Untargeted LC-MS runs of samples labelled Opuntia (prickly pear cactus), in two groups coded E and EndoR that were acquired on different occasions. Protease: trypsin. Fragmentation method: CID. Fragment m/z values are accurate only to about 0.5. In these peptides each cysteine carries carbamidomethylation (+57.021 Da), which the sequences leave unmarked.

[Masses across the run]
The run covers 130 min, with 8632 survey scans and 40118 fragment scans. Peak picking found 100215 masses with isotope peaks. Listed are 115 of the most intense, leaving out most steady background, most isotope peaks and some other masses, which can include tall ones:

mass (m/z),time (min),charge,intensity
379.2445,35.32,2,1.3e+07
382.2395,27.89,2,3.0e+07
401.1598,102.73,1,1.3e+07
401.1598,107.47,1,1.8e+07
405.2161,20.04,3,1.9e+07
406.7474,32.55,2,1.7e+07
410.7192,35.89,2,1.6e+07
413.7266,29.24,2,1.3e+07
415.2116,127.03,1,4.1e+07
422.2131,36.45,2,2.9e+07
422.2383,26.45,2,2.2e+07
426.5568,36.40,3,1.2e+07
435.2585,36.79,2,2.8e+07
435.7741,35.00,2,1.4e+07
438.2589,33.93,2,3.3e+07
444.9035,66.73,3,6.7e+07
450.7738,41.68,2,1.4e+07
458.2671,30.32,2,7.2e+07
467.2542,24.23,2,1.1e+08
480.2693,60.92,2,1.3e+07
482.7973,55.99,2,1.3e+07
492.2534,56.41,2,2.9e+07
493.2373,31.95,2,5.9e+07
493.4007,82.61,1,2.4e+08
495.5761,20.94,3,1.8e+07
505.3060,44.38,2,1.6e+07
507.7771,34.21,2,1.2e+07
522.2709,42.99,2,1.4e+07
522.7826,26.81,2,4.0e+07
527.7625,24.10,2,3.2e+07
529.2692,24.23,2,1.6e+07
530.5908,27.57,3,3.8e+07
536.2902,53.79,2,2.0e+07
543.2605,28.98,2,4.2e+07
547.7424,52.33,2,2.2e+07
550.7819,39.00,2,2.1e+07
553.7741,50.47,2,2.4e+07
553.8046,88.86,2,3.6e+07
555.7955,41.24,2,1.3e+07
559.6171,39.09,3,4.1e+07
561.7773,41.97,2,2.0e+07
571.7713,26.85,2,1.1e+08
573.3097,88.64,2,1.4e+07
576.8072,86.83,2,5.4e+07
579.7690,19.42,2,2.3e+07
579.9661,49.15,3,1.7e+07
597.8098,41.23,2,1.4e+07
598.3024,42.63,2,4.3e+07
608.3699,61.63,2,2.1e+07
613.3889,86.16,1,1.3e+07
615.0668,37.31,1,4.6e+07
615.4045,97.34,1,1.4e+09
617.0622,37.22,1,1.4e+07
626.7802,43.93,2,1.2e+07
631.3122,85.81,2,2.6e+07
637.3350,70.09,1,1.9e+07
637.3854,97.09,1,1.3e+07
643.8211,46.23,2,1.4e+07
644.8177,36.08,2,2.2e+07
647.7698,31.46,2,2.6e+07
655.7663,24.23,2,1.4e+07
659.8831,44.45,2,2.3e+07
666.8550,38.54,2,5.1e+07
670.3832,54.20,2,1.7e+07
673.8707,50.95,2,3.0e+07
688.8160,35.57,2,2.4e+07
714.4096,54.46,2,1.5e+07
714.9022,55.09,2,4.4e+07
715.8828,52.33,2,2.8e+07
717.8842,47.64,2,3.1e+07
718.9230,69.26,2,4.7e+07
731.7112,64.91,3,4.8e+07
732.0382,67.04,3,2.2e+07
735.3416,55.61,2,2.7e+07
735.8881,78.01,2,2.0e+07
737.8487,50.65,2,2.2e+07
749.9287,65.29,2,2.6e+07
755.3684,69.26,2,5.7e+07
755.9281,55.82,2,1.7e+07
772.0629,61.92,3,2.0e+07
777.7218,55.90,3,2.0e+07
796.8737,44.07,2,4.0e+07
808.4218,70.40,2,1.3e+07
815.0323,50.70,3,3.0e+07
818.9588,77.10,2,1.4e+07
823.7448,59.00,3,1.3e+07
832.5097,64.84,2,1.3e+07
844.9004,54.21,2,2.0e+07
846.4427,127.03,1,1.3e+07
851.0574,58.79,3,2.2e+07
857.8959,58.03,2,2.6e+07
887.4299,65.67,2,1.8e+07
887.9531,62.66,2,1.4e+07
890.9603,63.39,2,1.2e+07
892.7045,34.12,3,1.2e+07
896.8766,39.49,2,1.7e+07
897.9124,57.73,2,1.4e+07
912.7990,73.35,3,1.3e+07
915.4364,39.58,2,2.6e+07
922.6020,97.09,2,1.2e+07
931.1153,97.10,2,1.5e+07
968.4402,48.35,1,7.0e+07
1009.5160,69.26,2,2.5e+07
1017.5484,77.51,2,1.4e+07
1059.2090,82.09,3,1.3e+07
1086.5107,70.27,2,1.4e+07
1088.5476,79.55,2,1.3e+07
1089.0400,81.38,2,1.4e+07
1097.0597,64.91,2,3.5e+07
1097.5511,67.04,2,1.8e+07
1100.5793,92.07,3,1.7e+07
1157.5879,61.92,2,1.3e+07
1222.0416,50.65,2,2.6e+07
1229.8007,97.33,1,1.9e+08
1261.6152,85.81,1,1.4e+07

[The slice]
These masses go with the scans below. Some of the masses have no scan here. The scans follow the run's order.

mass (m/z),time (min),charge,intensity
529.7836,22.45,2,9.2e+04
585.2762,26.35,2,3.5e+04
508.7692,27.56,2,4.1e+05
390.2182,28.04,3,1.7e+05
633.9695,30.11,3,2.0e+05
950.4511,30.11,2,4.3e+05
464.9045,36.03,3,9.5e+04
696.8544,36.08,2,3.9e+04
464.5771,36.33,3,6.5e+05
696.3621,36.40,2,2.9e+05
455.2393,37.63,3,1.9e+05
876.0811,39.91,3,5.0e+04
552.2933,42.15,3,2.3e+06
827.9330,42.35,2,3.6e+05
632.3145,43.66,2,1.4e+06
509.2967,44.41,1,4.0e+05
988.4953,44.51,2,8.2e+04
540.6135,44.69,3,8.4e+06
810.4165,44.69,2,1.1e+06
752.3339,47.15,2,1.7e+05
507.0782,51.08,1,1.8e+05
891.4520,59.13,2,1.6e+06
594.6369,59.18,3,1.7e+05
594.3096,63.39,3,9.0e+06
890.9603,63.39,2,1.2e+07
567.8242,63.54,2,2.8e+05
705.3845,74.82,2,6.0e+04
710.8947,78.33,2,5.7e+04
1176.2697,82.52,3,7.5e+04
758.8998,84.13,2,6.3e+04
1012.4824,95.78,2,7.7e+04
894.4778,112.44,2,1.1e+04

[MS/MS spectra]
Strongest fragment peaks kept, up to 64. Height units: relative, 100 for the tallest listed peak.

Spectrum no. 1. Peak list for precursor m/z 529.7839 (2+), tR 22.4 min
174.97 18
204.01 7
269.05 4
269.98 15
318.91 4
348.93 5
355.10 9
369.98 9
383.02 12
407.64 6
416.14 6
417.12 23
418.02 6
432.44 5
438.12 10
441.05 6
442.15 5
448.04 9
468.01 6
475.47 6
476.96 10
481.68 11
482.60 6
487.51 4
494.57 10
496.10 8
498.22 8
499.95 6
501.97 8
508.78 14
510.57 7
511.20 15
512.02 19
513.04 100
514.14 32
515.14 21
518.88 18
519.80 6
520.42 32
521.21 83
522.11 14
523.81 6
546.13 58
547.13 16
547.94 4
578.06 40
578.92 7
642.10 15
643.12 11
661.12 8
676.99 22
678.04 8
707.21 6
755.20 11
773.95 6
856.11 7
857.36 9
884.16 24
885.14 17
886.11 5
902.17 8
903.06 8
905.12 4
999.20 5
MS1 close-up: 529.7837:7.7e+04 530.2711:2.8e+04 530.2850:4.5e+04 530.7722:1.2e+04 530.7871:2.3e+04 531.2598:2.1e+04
Ions assigned:
- y1+, 174.97
- a3+, 369.98
- y3+, 417.12
- y3+ M+1, 418.02
- b4-NH3+, 496.10
- b4+, 513.04
- b4+ M+1, 514.14
- parent-H2O++, 520.42
- y4+, 546.13
- y4+ M+1, 547.13
- b5+, 642.10
- y5+, 661.12
- b6+, 755.20
- y7+, 902.17
Sequence: RQIDELER
ID confidence: 0.99

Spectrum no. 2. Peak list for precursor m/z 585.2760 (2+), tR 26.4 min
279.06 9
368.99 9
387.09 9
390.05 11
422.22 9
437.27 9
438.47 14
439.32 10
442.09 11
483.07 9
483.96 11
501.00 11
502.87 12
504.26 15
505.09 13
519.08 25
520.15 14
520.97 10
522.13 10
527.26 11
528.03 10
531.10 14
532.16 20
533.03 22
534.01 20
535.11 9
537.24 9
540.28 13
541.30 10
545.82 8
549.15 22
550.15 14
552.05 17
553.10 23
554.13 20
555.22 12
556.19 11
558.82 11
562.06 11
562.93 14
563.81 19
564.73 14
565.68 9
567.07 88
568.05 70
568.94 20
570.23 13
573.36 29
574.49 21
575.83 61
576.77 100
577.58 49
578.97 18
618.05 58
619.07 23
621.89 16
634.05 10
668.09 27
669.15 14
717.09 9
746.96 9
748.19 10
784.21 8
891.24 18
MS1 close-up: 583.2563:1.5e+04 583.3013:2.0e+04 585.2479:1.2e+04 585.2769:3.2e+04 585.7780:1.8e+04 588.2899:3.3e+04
Ions assigned:
- b2+, 279.06
- y4+, 390.05
- y5+, 519.08
- b5+, 552.05
- parent-H2O++, 575.83
- y6+, 618.05
- y6+ M+1, 619.07
- y7+, 717.09
- y9+, 891.24
Sequence: YDSSVVETGGR
ID confidence: 0.99

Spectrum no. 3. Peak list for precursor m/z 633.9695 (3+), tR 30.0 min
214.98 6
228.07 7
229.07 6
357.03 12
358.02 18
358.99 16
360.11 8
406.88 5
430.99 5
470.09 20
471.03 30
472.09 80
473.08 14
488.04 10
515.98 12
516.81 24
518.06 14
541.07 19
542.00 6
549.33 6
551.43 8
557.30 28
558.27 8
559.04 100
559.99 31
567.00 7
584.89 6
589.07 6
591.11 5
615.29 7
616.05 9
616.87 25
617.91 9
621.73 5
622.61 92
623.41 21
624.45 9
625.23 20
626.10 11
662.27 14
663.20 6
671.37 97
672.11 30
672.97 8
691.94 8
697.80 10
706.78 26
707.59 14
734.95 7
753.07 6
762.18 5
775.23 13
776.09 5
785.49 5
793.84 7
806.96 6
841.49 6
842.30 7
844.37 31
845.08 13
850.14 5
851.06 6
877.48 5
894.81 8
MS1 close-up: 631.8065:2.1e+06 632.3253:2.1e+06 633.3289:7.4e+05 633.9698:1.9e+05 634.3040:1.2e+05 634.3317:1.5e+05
Ions assigned:
- y5+, 430.99
- b5-H2O+, 470.09
- b5+, 488.04
- b6-H2O+, 541.07
- b6-H2O+ M+1, 542.00
- b6+, 559.04
- b6+ M+1, 559.99
- y7+, 589.07
- y14++, 622.61
- y15-H2O++, 662.27
- y15++, 671.37
- y16-H2O++, 697.80
- y16++, 706.78
- b8+, 753.07
- y9+, 775.23
- y9+ M+1, 776.09
Sequence: AEESAAPPAATEGEASAAAAK
ID confidence: 0.99

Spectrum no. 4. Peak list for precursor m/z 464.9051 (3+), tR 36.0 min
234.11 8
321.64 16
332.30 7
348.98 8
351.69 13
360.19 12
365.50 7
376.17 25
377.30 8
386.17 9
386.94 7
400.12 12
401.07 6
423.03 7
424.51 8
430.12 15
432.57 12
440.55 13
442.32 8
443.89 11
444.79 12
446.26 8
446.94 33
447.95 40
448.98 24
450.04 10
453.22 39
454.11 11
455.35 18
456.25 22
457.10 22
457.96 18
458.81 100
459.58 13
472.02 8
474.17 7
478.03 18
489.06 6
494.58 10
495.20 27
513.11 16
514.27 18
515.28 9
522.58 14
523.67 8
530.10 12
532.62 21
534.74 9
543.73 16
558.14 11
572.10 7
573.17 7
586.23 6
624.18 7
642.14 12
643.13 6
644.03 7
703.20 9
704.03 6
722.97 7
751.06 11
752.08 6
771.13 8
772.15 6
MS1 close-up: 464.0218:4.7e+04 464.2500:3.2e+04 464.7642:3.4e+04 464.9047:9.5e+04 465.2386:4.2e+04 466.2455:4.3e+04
Ions assigned:
- y2+, 234.11
- b6++, 321.64
- y3+, 348.98
- y6++, 376.17
- b4+, 400.12
- y7++, 440.55
- y4+, 478.03
- b5-H2O+, 495.20
- b5+, 513.11
- b9++, 522.58
- y9++, 532.62
- b6+, 642.14
- b6+ M+1, 643.13
- y6+, 751.06
- y6+ M+1, 752.08
Sequence: KLSAIESWEN[Deamidated]SK
ID confidence: 0.98

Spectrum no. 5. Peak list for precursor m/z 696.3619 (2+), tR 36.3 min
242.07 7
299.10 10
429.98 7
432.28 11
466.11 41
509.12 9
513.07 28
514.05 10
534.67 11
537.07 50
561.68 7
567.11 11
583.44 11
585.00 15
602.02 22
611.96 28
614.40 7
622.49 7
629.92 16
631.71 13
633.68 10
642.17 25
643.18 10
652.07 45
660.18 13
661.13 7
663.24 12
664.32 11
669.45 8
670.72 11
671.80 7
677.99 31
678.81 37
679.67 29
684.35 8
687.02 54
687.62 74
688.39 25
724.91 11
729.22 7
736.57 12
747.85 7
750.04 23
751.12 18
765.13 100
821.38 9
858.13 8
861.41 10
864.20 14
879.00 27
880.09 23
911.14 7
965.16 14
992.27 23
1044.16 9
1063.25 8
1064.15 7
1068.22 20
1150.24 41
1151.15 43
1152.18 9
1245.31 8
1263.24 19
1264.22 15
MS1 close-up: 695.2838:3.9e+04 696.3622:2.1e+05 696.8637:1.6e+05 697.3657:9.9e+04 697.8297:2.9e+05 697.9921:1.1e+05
Ions assigned:
- b2+, 242.07
- b5+, 513.07
- b5+ M+1, 514.05
- b6+, 642.17
- b6+ M+1, 643.18
- parent-H2O++, 687.02
- b7+, 729.22
- y6+, 750.04
- y7+, 879.00
- y8+, 992.27
- b9+, 1044.16
- y9+, 1063.25
- y10+, 1150.24
- y11+, 1263.24
- y11+ M+1, 1264.22
Sequence: KLSAIESWENSK
ID confidence: 0.99

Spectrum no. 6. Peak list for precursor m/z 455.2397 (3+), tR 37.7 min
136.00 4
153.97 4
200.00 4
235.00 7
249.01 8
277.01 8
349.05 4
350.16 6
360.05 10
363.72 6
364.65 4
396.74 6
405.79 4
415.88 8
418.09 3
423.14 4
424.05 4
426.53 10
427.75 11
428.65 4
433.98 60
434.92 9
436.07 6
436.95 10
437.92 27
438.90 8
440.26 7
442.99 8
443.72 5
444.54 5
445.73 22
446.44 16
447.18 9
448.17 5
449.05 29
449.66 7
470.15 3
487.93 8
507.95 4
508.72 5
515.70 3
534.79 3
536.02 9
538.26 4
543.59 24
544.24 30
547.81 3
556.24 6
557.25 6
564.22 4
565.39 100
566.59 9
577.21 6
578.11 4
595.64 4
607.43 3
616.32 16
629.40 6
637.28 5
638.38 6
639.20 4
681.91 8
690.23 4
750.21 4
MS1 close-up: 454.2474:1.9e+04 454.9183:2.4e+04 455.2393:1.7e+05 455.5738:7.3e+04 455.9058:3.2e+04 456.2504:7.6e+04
Ions assigned:
- Imm-Y, 136.00
- b2+, 235.00
- b4+, 349.05
- y3+, 423.14
- y12+++, 426.53
- b11-H2O++ or b11-NH3++, 544.24
- y11++, 565.39
- y5+, 637.28
Sequence: SM[Oxidation]GGHGALTIYLK
ID confidence: 0.98

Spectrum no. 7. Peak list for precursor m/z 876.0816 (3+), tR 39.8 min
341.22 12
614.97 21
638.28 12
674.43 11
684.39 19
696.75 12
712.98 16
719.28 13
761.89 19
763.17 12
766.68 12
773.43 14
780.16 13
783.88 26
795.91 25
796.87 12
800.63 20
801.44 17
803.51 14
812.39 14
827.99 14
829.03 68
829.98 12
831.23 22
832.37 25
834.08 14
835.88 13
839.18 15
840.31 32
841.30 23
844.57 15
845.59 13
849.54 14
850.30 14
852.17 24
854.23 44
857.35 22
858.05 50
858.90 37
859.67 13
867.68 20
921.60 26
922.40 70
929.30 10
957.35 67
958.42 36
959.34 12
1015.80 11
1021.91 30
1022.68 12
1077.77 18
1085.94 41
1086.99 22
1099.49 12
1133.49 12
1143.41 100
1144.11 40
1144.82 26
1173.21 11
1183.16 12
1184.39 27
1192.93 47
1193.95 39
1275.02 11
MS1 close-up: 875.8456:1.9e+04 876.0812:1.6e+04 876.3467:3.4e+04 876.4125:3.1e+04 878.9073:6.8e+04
Ions assigned:
- b4+, 341.22
- y16+++, 614.97
- b7+, 712.98
- y13++, 773.43
- y22+++, 829.03
- y7+, 852.17
- y16++, 922.40
- y17++, 957.35
- y18++, 1021.91
- y19++, 1085.94
- b21++, 1133.49
- y20++, 1143.41
- b22++, 1183.16
- y21++, 1192.93
Sequence: AAVVDQEAPEASGEKYEYQAEVSR
ID confidence: 0.90

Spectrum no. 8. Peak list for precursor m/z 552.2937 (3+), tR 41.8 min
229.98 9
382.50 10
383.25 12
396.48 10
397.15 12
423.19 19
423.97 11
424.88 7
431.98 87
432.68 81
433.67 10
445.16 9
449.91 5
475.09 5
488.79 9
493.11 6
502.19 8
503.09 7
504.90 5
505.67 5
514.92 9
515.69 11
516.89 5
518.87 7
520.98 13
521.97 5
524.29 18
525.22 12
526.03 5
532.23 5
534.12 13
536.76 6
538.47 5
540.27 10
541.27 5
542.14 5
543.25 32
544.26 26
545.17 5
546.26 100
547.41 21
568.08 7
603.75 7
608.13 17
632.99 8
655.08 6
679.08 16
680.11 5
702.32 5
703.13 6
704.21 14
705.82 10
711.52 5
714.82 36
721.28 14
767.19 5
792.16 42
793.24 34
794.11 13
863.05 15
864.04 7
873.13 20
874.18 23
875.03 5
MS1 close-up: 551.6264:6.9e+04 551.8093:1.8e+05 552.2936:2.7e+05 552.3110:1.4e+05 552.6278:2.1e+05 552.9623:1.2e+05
Ions assigned:
- b7++, 396.48
- y9++, 431.98
- b8++, 445.16
- y4+, 449.91
- y10++ or b9++, 488.79
- y5+, 520.98
- y5+ M+1, 521.97
- b10++, 524.29
- parent-H2O+++, 546.26
- y6+, 608.13
- y7+ or b6+, 679.08
- y14++, 714.82
- b7+, 792.16
- y9+, 863.05
- y9+ M+1, 864.04
Sequence: LLDSHLLPSASASESK
ID confidence: 0.99

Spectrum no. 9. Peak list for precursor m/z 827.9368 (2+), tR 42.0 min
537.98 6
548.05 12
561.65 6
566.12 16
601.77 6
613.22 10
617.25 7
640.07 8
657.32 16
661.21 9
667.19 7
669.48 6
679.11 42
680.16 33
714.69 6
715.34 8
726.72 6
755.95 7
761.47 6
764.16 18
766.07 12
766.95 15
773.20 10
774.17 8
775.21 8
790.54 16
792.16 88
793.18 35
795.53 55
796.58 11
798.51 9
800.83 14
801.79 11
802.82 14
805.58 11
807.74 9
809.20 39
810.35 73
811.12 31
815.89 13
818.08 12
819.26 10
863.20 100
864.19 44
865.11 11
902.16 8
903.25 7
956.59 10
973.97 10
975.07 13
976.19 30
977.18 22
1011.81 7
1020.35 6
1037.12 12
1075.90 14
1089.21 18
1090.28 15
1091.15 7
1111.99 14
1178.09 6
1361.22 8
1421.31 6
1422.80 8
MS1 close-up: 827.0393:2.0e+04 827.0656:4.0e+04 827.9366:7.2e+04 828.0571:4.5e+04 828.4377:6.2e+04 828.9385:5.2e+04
Same neutral mass as scan 8, at another charge and at about the same time. Recurring here: scan 8's b7+, y9+ and y14++.
Ions assigned:
- a5+, 537.98
- b5-H2O+, 548.05
- b5+, 566.12
- y13++, 657.32
- b6-H2O+, 661.21
- y7+ or b6+, 679.11
- y14++, 714.69
- a7+, 764.16
- y8+, 766.07
- b7+, 792.16
- b7+ M+1, 793.18
- y9+, 863.20
- y9+ M+1, 864.19
- y10+, 976.19
- y10+ M+1, 977.18
- y11+, 1089.21
- y11+ M+1, 1090.28
- b14+, 1421.31
Sequence: LLDSHLLPSASASESK
ID confidence: 0.98

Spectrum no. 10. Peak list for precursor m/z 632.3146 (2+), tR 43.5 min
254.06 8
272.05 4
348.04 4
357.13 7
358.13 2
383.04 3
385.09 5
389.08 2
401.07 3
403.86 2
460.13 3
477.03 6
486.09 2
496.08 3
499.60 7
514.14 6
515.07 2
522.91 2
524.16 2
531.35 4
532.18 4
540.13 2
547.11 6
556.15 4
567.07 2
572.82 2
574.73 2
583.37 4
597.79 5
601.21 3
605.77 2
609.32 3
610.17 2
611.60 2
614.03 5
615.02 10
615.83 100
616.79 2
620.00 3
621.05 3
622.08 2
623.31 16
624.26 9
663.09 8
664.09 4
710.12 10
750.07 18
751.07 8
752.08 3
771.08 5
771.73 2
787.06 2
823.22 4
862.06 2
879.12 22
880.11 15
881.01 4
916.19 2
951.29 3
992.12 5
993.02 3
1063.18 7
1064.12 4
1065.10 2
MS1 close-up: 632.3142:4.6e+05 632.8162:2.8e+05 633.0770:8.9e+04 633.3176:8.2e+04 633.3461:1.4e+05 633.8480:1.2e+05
Relative to scan 5, this peptide measures about 128.09 Da lighter. The peaks in common include scan 5's y6+, y7+, y8+ and y9+. Shifted by that mass: scan 5's b5+ to 385.09 (b4+ here), b6+ to 514.14 (b5+ here), b7+ to 601.21 (b6+ here), b9+ to 916.19 (b8+ here).
Ions assigned:
- b3-H2O+, 254.06
- b3+, 272.05
- y3+, 348.04
- a4+, 357.13
- b4+, 385.09
- y4+, 477.03
- b5-H2O+, 496.08
- b5+, 514.14
- b5+ M+1, 515.07
- b6+, 601.21
- parent-H2O++, 623.31
- y5+, 663.09
- y5+ M+1, 664.09
- y6+, 750.07
- y6+ M+1, 751.07
- b7+, 787.06
- y7-NH3+, 862.06
- y7+, 879.12
- y7+ M+1, 880.11
- b8+, 916.19
- y8+, 992.12
- y8+ M+1, 993.02
- y9+, 1063.18
- y9+ M+1, 1064.12
Sequence: LSAIESWENSK
ID confidence: 0.99

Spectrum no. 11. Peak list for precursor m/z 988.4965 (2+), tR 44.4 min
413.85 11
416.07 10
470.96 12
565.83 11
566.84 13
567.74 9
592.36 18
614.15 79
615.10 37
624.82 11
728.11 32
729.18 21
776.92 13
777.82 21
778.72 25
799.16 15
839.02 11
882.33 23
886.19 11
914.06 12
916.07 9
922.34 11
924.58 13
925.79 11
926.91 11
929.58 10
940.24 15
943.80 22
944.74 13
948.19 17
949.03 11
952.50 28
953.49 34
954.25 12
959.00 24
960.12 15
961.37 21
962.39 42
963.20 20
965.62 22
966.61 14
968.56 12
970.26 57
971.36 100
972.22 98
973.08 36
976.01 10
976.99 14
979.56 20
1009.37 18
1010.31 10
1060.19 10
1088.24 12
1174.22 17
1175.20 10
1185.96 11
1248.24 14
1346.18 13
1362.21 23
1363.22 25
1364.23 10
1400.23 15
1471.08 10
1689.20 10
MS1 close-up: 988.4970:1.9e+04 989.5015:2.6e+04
Ions assigned:
- y3+, 416.07
- y5+, 614.15
- y5+ M+1, 615.10
- y6+, 728.11
- y7+, 799.16
- y16++, 882.33
- y8+, 886.19
- y11+, 1174.22
- y11+ M+1, 1175.20
- b12+, 1248.24
- b13+, 1362.21
Sequence: LVAEFNQSNSSANPTQLR
ID confidence: 0.90
Also possible: LIADFNQSNSSANPTQLR, 0.10
Different peptides fit this precursor.

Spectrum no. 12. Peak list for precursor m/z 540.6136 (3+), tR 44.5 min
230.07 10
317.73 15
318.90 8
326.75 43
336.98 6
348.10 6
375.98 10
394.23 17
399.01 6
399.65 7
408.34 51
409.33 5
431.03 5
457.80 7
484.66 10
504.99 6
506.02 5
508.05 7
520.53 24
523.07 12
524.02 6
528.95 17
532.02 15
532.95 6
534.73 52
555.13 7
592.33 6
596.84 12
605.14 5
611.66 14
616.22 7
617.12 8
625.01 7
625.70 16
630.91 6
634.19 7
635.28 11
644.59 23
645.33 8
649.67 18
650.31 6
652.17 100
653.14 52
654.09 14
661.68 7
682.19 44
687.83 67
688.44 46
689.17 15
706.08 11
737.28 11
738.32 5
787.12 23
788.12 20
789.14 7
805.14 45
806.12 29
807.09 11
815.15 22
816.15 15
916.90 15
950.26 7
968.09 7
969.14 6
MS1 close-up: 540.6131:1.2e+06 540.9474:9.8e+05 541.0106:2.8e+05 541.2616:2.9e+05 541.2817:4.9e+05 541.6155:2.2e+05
Ions assigned:
- y6++, 326.75
- b7-H2O++, 394.23
- y7++, 408.34
- y8++, 457.80
- b8++, 484.66
- y9++, 508.05
- parent-H2O+++, 534.73
- y5+, 555.13
- b5+, 605.14
- y11++, 625.70
- y6-H2O+, 634.19
- y6+, 652.17
- y6+ M+1, 653.14
- y12++, 682.19
- b6+, 706.08
- b13++, 737.28
- b7-H2O+, 787.12
- b7+, 805.14
- b7+ M+1, 806.12
- y7+, 815.15
- y7+ M+1, 816.15
- b8-H2O+, 950.26
Sequence: CPLYATVYPTGIHK
ID confidence: 0.99

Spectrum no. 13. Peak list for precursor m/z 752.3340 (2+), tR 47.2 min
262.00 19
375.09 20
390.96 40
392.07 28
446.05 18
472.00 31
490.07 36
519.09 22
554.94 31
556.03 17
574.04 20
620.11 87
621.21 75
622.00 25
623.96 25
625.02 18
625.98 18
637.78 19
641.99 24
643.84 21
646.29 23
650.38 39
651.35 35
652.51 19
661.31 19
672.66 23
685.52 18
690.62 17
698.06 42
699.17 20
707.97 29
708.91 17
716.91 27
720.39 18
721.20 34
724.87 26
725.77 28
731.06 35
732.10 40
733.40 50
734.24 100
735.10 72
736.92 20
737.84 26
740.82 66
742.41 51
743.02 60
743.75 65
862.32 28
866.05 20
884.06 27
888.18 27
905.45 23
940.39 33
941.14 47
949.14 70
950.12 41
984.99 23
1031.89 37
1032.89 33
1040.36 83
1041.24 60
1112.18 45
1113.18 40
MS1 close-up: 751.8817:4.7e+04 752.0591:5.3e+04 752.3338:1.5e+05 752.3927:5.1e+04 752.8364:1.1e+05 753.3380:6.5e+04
Ions assigned:
- y2+, 262.00
- y6++, 375.09
- y3+, 390.96
- y4+, 519.09
- b4+, 554.94
- y5+, 620.11
- b5-H2O+, 623.96
- b5+, 641.99
- b6-H2O+, 736.92
- parent-H2O++, 743.02
- y7+, 862.32
- b7-H2O+, 866.05
- b7+, 884.06
- y8+, 949.14
- y8+ M+1, 950.12
- b8+, 984.99
- y9+, 1112.18
Sequence: DFEYSLETQESR
ID confidence: 0.99

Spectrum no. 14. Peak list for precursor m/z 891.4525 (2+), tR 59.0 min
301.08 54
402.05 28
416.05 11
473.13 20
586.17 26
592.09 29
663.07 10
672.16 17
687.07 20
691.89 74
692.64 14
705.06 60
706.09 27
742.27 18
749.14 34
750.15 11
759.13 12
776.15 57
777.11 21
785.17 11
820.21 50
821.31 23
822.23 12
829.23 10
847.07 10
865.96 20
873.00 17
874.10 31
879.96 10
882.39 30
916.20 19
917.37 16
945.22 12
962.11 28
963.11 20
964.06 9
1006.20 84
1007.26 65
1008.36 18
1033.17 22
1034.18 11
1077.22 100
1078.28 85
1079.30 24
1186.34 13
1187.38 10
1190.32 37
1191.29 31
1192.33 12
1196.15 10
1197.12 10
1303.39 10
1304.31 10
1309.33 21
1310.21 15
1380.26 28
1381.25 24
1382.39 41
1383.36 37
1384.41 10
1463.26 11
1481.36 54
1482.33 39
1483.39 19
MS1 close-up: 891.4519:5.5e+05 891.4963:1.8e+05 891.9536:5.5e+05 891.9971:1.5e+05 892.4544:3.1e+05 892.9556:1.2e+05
Ions assigned:
- y3+, 301.08
- y4+, 402.05
- y5+, 473.13
- y6+, 586.17
- b5+, 592.09
- b6-H2O+, 687.07
- b6+, 705.06
- b6+ M+1, 706.09
- y7+, 749.14
- y7+ M+1, 750.15
- b7+, 776.15
- b7+ M+1, 777.11
- y8+, 820.21
- y8+ M+1, 821.31
- parent-H2O++, 882.39
- b9-NH3+, 945.22
- b9+, 962.11
- b9+ M+1, 963.11
- y10+, 1006.20
- y10+ M+1, 1007.26
- b10+, 1033.17
- b10+ M+1, 1034.18
- y11+, 1077.22
- y11+ M+1, 1078.28
- y12+, 1190.32
- y12+ M+1, 1191.29
- b11+, 1196.15
- y13+, 1303.39
- y13+ M+1, 1304.31
- b12+, 1309.33
- b12+ M+1, 1310.21
- b13+, 1380.26
- b13+ M+1, 1381.25
- b14+, 1481.36
- b14+ M+1, 1482.33
Sequence: YADELIAN[Deamidated]AAYIATPGK
ID confidence: 0.90

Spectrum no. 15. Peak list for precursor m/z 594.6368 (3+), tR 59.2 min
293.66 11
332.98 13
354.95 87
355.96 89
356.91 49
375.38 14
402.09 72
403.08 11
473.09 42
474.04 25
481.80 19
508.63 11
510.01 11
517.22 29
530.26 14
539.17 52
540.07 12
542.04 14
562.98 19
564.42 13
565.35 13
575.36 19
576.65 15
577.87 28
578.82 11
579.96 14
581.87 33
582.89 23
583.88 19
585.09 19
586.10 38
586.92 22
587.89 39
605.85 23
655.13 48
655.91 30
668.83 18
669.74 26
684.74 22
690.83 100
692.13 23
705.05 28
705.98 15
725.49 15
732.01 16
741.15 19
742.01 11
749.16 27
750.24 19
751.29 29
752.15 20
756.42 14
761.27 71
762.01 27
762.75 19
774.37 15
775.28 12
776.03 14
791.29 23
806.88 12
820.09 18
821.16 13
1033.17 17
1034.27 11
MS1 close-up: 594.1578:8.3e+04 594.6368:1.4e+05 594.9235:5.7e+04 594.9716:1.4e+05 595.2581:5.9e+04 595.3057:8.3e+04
The same neutral mass as scan 14, in a different charge state and at about the same time. The peaks in common include that scan's b6+, b7+, b10+, y4+, y5+, y6+, y7+ and y8+.
Ions assigned:
- y6++, 293.66
- y4+, 402.09
- y4+ M+1, 403.08
- y5+, 473.09
- b9++, 481.80
- b10++, 517.22
- y11++, 539.17
- y6+, 586.10
- b12++, 655.13
- b13++, 690.83
- b6+, 705.05
- b6+ M+1, 705.98
- b14++, 741.15
- y7+, 749.16
- y15++, 774.37
- b7+, 776.03
- y8+, 820.09
- b10+, 1033.17
- b10+ M+1, 1034.27
Sequence: YADELIAN[Deamidated]AAYIATPGK
ID confidence: 0.95

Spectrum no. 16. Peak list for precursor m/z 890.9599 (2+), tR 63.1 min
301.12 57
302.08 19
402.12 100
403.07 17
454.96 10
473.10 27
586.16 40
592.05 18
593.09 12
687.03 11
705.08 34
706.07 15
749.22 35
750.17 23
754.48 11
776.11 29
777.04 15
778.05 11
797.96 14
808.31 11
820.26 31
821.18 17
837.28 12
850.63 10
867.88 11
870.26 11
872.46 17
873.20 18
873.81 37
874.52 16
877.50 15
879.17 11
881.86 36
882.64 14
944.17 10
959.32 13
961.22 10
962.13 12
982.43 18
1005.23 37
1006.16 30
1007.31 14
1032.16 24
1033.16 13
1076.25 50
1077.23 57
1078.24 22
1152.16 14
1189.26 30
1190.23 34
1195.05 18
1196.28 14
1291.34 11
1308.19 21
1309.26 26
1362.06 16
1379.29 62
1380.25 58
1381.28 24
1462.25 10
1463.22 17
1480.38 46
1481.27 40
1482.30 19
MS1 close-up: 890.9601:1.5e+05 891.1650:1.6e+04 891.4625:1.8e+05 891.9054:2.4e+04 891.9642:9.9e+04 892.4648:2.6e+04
Relative to scan 15, this peptide measures about 0.98 Da lighter. The peaks in common include that scan's b6+, b7+, y4+, y5+, y6+, y7+ and y8+.
Ions assigned:
- y3+, 301.12
- y4+, 402.12
- y4+ M+1, 403.07
- y5-H2O+, 454.96
- y5+, 473.10
- y6+, 586.16
- b5+, 592.05
- b6-H2O+, 687.03
- b6+, 705.08
- b6+ M+1, 706.07
- y7+, 749.22
- b7+, 776.11
- b7+ M+1, 777.04
- y8+, 820.26
- y8+ M+1, 821.18
- b8-NH3+ or y9-H2O+, 873.20
- parent-H2O++, 881.86
- b9-NH3+, 944.17
- b9+, 961.22
- y10+, 1005.23
- b10+, 1032.16
- b10+ M+1, 1033.16
- y11+, 1076.25
- y12+, 1189.26
- b12-NH3+, 1291.34
- b13+, 1379.29
- b13+ M+1, 1380.25
- b14+, 1480.38
- b14+ M+1, 1481.27
Sequence: YADELIANAAYIATPGK
ID confidence: 0.99

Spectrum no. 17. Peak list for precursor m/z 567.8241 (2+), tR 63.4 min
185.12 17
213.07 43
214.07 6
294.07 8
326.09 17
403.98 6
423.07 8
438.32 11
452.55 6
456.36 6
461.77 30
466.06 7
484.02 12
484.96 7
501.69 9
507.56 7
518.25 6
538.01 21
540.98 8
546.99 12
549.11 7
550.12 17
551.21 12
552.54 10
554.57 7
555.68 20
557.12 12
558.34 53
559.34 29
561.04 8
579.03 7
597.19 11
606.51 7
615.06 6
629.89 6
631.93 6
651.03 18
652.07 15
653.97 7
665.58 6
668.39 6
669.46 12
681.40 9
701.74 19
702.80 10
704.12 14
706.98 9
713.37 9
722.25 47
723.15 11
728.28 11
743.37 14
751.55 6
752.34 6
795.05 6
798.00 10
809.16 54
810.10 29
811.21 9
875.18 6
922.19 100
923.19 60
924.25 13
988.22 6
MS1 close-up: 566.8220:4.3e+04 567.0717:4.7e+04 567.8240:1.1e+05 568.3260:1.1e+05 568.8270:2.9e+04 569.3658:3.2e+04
Ions assigned:
- a2+, 185.12
- b2+, 213.07
- y2+, 294.07
- b3+, 326.09
- y3+, 423.07
- y8++, 461.77
- b5-H2O+, 466.06
- b5+, 484.02
- y9++, 518.25
- y4+, 538.01
- parent-H2O++, 558.34
- b6-H2O+, 579.03
- b6+, 597.19
- y5+, 651.03
- y6-H2O+, 704.12
- y6+, 722.25
- y6+ M+1, 723.15
- y7+, 809.16
- y7+ M+1, 810.10
- y8+, 922.19
- y8+ M+1, 923.19
- b9+, 988.22
Sequence: VLLSALDEFK
ID confidence: 0.99

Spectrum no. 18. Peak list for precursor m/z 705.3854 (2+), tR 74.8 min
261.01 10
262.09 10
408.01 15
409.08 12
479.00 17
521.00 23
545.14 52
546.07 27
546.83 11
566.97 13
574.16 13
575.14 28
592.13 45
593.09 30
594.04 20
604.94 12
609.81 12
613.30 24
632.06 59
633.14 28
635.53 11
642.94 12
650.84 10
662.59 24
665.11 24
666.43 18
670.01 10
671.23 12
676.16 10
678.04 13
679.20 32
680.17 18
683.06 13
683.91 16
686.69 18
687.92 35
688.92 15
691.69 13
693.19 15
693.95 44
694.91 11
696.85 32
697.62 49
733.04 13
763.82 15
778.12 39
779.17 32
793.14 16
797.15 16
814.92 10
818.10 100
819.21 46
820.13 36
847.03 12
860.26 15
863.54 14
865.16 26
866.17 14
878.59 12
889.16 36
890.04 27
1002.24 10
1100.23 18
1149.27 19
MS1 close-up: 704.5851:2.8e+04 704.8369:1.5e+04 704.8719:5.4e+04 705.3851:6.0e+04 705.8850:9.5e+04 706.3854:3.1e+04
Ions assigned:
- b2+, 261.01
- b3+, 408.01
- b4+, 521.00
- y5+, 545.14
- b5-H2O+, 574.16
- b5+, 592.13
- y6+, 632.06
- y6+ M+1, 633.14
- b6+, 778.12
- y7+, 818.10
- y7+ M+1, 819.21
- b7+, 865.16
- b7+ M+1, 866.17
- y8+, 889.16
- y9+, 1002.24
- y10+, 1149.27
Sequence: IFFIAWSPSVSR
ID confidence: 0.99

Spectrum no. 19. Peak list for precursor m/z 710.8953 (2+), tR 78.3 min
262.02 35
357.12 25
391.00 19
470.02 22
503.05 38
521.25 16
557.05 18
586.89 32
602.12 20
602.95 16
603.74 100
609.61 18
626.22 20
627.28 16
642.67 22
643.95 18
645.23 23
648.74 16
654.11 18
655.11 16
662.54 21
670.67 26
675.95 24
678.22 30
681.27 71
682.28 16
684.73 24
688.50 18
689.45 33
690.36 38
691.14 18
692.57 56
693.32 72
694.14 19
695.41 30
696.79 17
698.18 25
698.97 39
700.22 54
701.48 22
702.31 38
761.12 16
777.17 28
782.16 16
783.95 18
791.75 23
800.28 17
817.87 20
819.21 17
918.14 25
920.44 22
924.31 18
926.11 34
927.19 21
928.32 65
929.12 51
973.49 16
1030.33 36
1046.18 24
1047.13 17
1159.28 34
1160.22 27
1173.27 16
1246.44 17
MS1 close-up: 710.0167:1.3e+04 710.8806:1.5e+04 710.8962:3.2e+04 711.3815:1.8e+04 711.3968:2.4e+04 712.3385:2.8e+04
Ions assigned: nothing assigned
Sequence: not identified

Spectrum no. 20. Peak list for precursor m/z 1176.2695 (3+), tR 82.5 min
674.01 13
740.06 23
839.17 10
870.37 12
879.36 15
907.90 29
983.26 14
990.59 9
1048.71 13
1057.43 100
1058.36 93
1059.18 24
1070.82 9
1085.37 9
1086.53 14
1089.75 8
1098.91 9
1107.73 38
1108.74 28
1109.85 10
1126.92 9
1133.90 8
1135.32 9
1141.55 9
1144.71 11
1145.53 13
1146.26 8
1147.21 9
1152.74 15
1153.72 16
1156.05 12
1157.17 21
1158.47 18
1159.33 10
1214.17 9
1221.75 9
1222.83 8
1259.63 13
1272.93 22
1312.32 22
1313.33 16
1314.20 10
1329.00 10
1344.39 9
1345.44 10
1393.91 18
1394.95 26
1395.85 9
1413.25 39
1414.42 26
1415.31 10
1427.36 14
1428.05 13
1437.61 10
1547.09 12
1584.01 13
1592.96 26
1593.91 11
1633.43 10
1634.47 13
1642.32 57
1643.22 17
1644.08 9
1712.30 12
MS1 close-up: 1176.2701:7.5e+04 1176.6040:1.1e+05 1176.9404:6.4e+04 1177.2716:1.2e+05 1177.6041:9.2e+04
Ions assigned:
- b6+, 674.01
- y6+, 740.06
- y7+, 839.17
- b8+, 870.37
- y15++, 879.36
- y16++, 907.90
- b9+, 983.26
- b19++, 990.59
- y19++, 1057.43
- y9+, 1085.37
- y20++, 1107.73
- y22++ or b23++, 1221.75
- b12+, 1312.32
- b12+ M+1, 1313.33
- y24++, 1329.00
- b25++, 1344.39
- b26++, 1393.91
- y26++, 1427.36
- b27++, 1437.61
- b30++, 1642.32
Sequence: KIEMTAPVITEVTPSDGPLCQSSFVVSFYVPK
ID confidence: 0.99

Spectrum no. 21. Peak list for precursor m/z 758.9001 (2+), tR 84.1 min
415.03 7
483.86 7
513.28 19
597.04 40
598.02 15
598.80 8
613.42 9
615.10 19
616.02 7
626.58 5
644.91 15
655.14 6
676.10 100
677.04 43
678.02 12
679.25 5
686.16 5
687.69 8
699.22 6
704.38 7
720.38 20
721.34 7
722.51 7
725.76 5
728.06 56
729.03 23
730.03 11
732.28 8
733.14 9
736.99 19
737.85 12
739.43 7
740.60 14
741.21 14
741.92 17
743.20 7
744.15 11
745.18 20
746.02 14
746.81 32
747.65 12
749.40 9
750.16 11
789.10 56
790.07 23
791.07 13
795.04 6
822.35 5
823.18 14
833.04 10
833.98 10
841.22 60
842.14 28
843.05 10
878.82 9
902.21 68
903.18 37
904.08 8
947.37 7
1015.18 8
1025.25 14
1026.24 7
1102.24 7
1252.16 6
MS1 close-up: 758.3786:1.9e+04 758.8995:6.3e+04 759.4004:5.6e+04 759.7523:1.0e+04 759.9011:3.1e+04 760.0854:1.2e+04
Ions assigned:
- b3+, 415.03
- b4-H2O+, 483.86
- b5-H2O+, 597.04
- b5-H2O+ M+1, 598.02
- b5+, 615.10
- b5+ M+1, 616.02
- y6+, 676.10
- y6+ M+1, 677.04
- b6+, 728.06
- b6+ M+1, 729.03
- y7+, 789.10
- y7+ M+1, 790.07
- b7-H2O+, 823.18
- b7+, 841.22
- b7+ M+1, 842.14
- y8+, 902.21
- y8+ M+1, 903.18
- y9+, 1015.18
- b9+, 1025.25
- b9+ M+1, 1026.24
- y10+, 1102.24
Sequence: DLWSIILPSDTEK
ID confidence: 0.99

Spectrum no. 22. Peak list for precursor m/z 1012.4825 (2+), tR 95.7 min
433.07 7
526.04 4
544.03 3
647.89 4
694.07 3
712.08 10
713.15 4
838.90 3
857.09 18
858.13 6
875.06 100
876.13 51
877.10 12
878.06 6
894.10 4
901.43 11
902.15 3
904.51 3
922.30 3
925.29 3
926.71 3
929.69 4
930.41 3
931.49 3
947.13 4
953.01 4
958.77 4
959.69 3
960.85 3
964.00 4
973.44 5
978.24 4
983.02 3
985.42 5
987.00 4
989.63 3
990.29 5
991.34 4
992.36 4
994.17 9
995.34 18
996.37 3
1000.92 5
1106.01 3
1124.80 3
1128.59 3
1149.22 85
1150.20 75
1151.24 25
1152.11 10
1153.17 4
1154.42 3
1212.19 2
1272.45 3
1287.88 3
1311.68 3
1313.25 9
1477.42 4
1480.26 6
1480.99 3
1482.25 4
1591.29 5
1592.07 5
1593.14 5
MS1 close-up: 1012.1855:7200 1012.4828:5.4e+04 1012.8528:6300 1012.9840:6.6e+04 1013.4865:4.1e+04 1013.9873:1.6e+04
Ions assigned:
- y4+, 433.07
- b7-H2O+, 526.04
- b7+, 544.03
- b9+, 712.08
- b9+ M+1, 713.15
- b10-H2O+, 857.09
- b10-H2O+ M+1, 858.13
- b10+, 875.06
- b10+ M+1, 876.13
- y9-NH3+, 978.24
- y9+, 995.34
- y9+ M+1, 996.37
- y11+, 1149.22
- y11+ M+1, 1150.20
- b15-NH3+, 1313.25
- b16+, 1477.42
Sequence: GLGGSGDPAYPGGPFFNPLGF
ID confidence: 0.50

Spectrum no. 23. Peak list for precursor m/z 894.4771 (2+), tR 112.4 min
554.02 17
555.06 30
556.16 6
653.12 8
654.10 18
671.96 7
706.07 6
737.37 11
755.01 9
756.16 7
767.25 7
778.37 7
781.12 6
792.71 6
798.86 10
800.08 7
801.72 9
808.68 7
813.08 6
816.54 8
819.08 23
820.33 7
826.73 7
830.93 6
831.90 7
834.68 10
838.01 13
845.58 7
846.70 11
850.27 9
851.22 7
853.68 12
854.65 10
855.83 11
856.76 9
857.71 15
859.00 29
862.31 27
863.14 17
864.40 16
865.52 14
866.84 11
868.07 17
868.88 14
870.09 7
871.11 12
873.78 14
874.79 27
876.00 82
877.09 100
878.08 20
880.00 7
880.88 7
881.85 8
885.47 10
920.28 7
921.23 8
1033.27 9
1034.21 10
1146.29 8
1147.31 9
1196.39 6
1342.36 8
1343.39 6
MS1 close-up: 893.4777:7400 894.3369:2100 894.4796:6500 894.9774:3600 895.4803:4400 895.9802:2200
Ions assigned:
- y12++, 671.96
- b8-H2O+, 737.37
- y15++, 808.68
- parent-H2O++, 885.47
Sequence: N[Deamidated]GESGPVLLDVLEGFLK
ID confidence: 0.35
Also possible: LISMHFSGCVKRGAPK, 0.05
Different peptides fit this precursor.

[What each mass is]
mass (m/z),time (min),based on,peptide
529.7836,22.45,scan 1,RQIDELER
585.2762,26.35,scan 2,YDSSVVETGGR
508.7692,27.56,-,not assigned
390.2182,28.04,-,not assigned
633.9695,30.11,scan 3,AEESAAPPAATEGEASAAAAK
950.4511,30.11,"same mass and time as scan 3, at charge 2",AEESAAPPAATEGEASAAAAK
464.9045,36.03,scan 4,KLSAIESWEN[Deamidated]SK
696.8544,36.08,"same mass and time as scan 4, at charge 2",KLSAIESWEN[Deamidated]SK
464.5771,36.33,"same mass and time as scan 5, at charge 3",KLSAIESWENSK
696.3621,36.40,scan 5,KLSAIESWENSK
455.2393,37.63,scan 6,SM[Oxidation]GGHGALTIYLK
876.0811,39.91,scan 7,AAVVDQEAPEASGEKYEYQAEVSR
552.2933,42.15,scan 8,LLDSHLLPSASASESK
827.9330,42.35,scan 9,LLDSHLLPSASASESK
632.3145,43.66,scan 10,LSAIESWENSK
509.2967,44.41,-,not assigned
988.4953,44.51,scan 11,LVAEFNQSNSSANPTQLR
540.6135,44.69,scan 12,CPLYATVYPTGIHK
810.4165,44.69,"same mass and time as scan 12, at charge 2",CPLYATVYPTGIHK
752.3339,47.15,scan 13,DFEYSLETQESR
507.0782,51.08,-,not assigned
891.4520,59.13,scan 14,YADELIAN[Deamidated]AAYIATPGK
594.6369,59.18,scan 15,YADELIAN[Deamidated]AAYIATPGK
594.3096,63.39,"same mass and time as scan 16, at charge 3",YADELIANAAYIATPGK
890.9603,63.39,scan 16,YADELIANAAYIATPGK
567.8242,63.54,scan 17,VLLSALDEFK
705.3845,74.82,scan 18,IFFIAWSPSVSR
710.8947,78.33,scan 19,not assigned
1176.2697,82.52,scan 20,KIEMTAPVITEVTPSDGPLCQSSFVVSFYVPK
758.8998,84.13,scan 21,DLWSIILPSDTEK
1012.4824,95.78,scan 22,GLGGSGDPAYPGGPFFNPLGF (only a guess)
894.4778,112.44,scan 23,N[Deamidated]GESGPVLLDVLEGFLK (only a guess)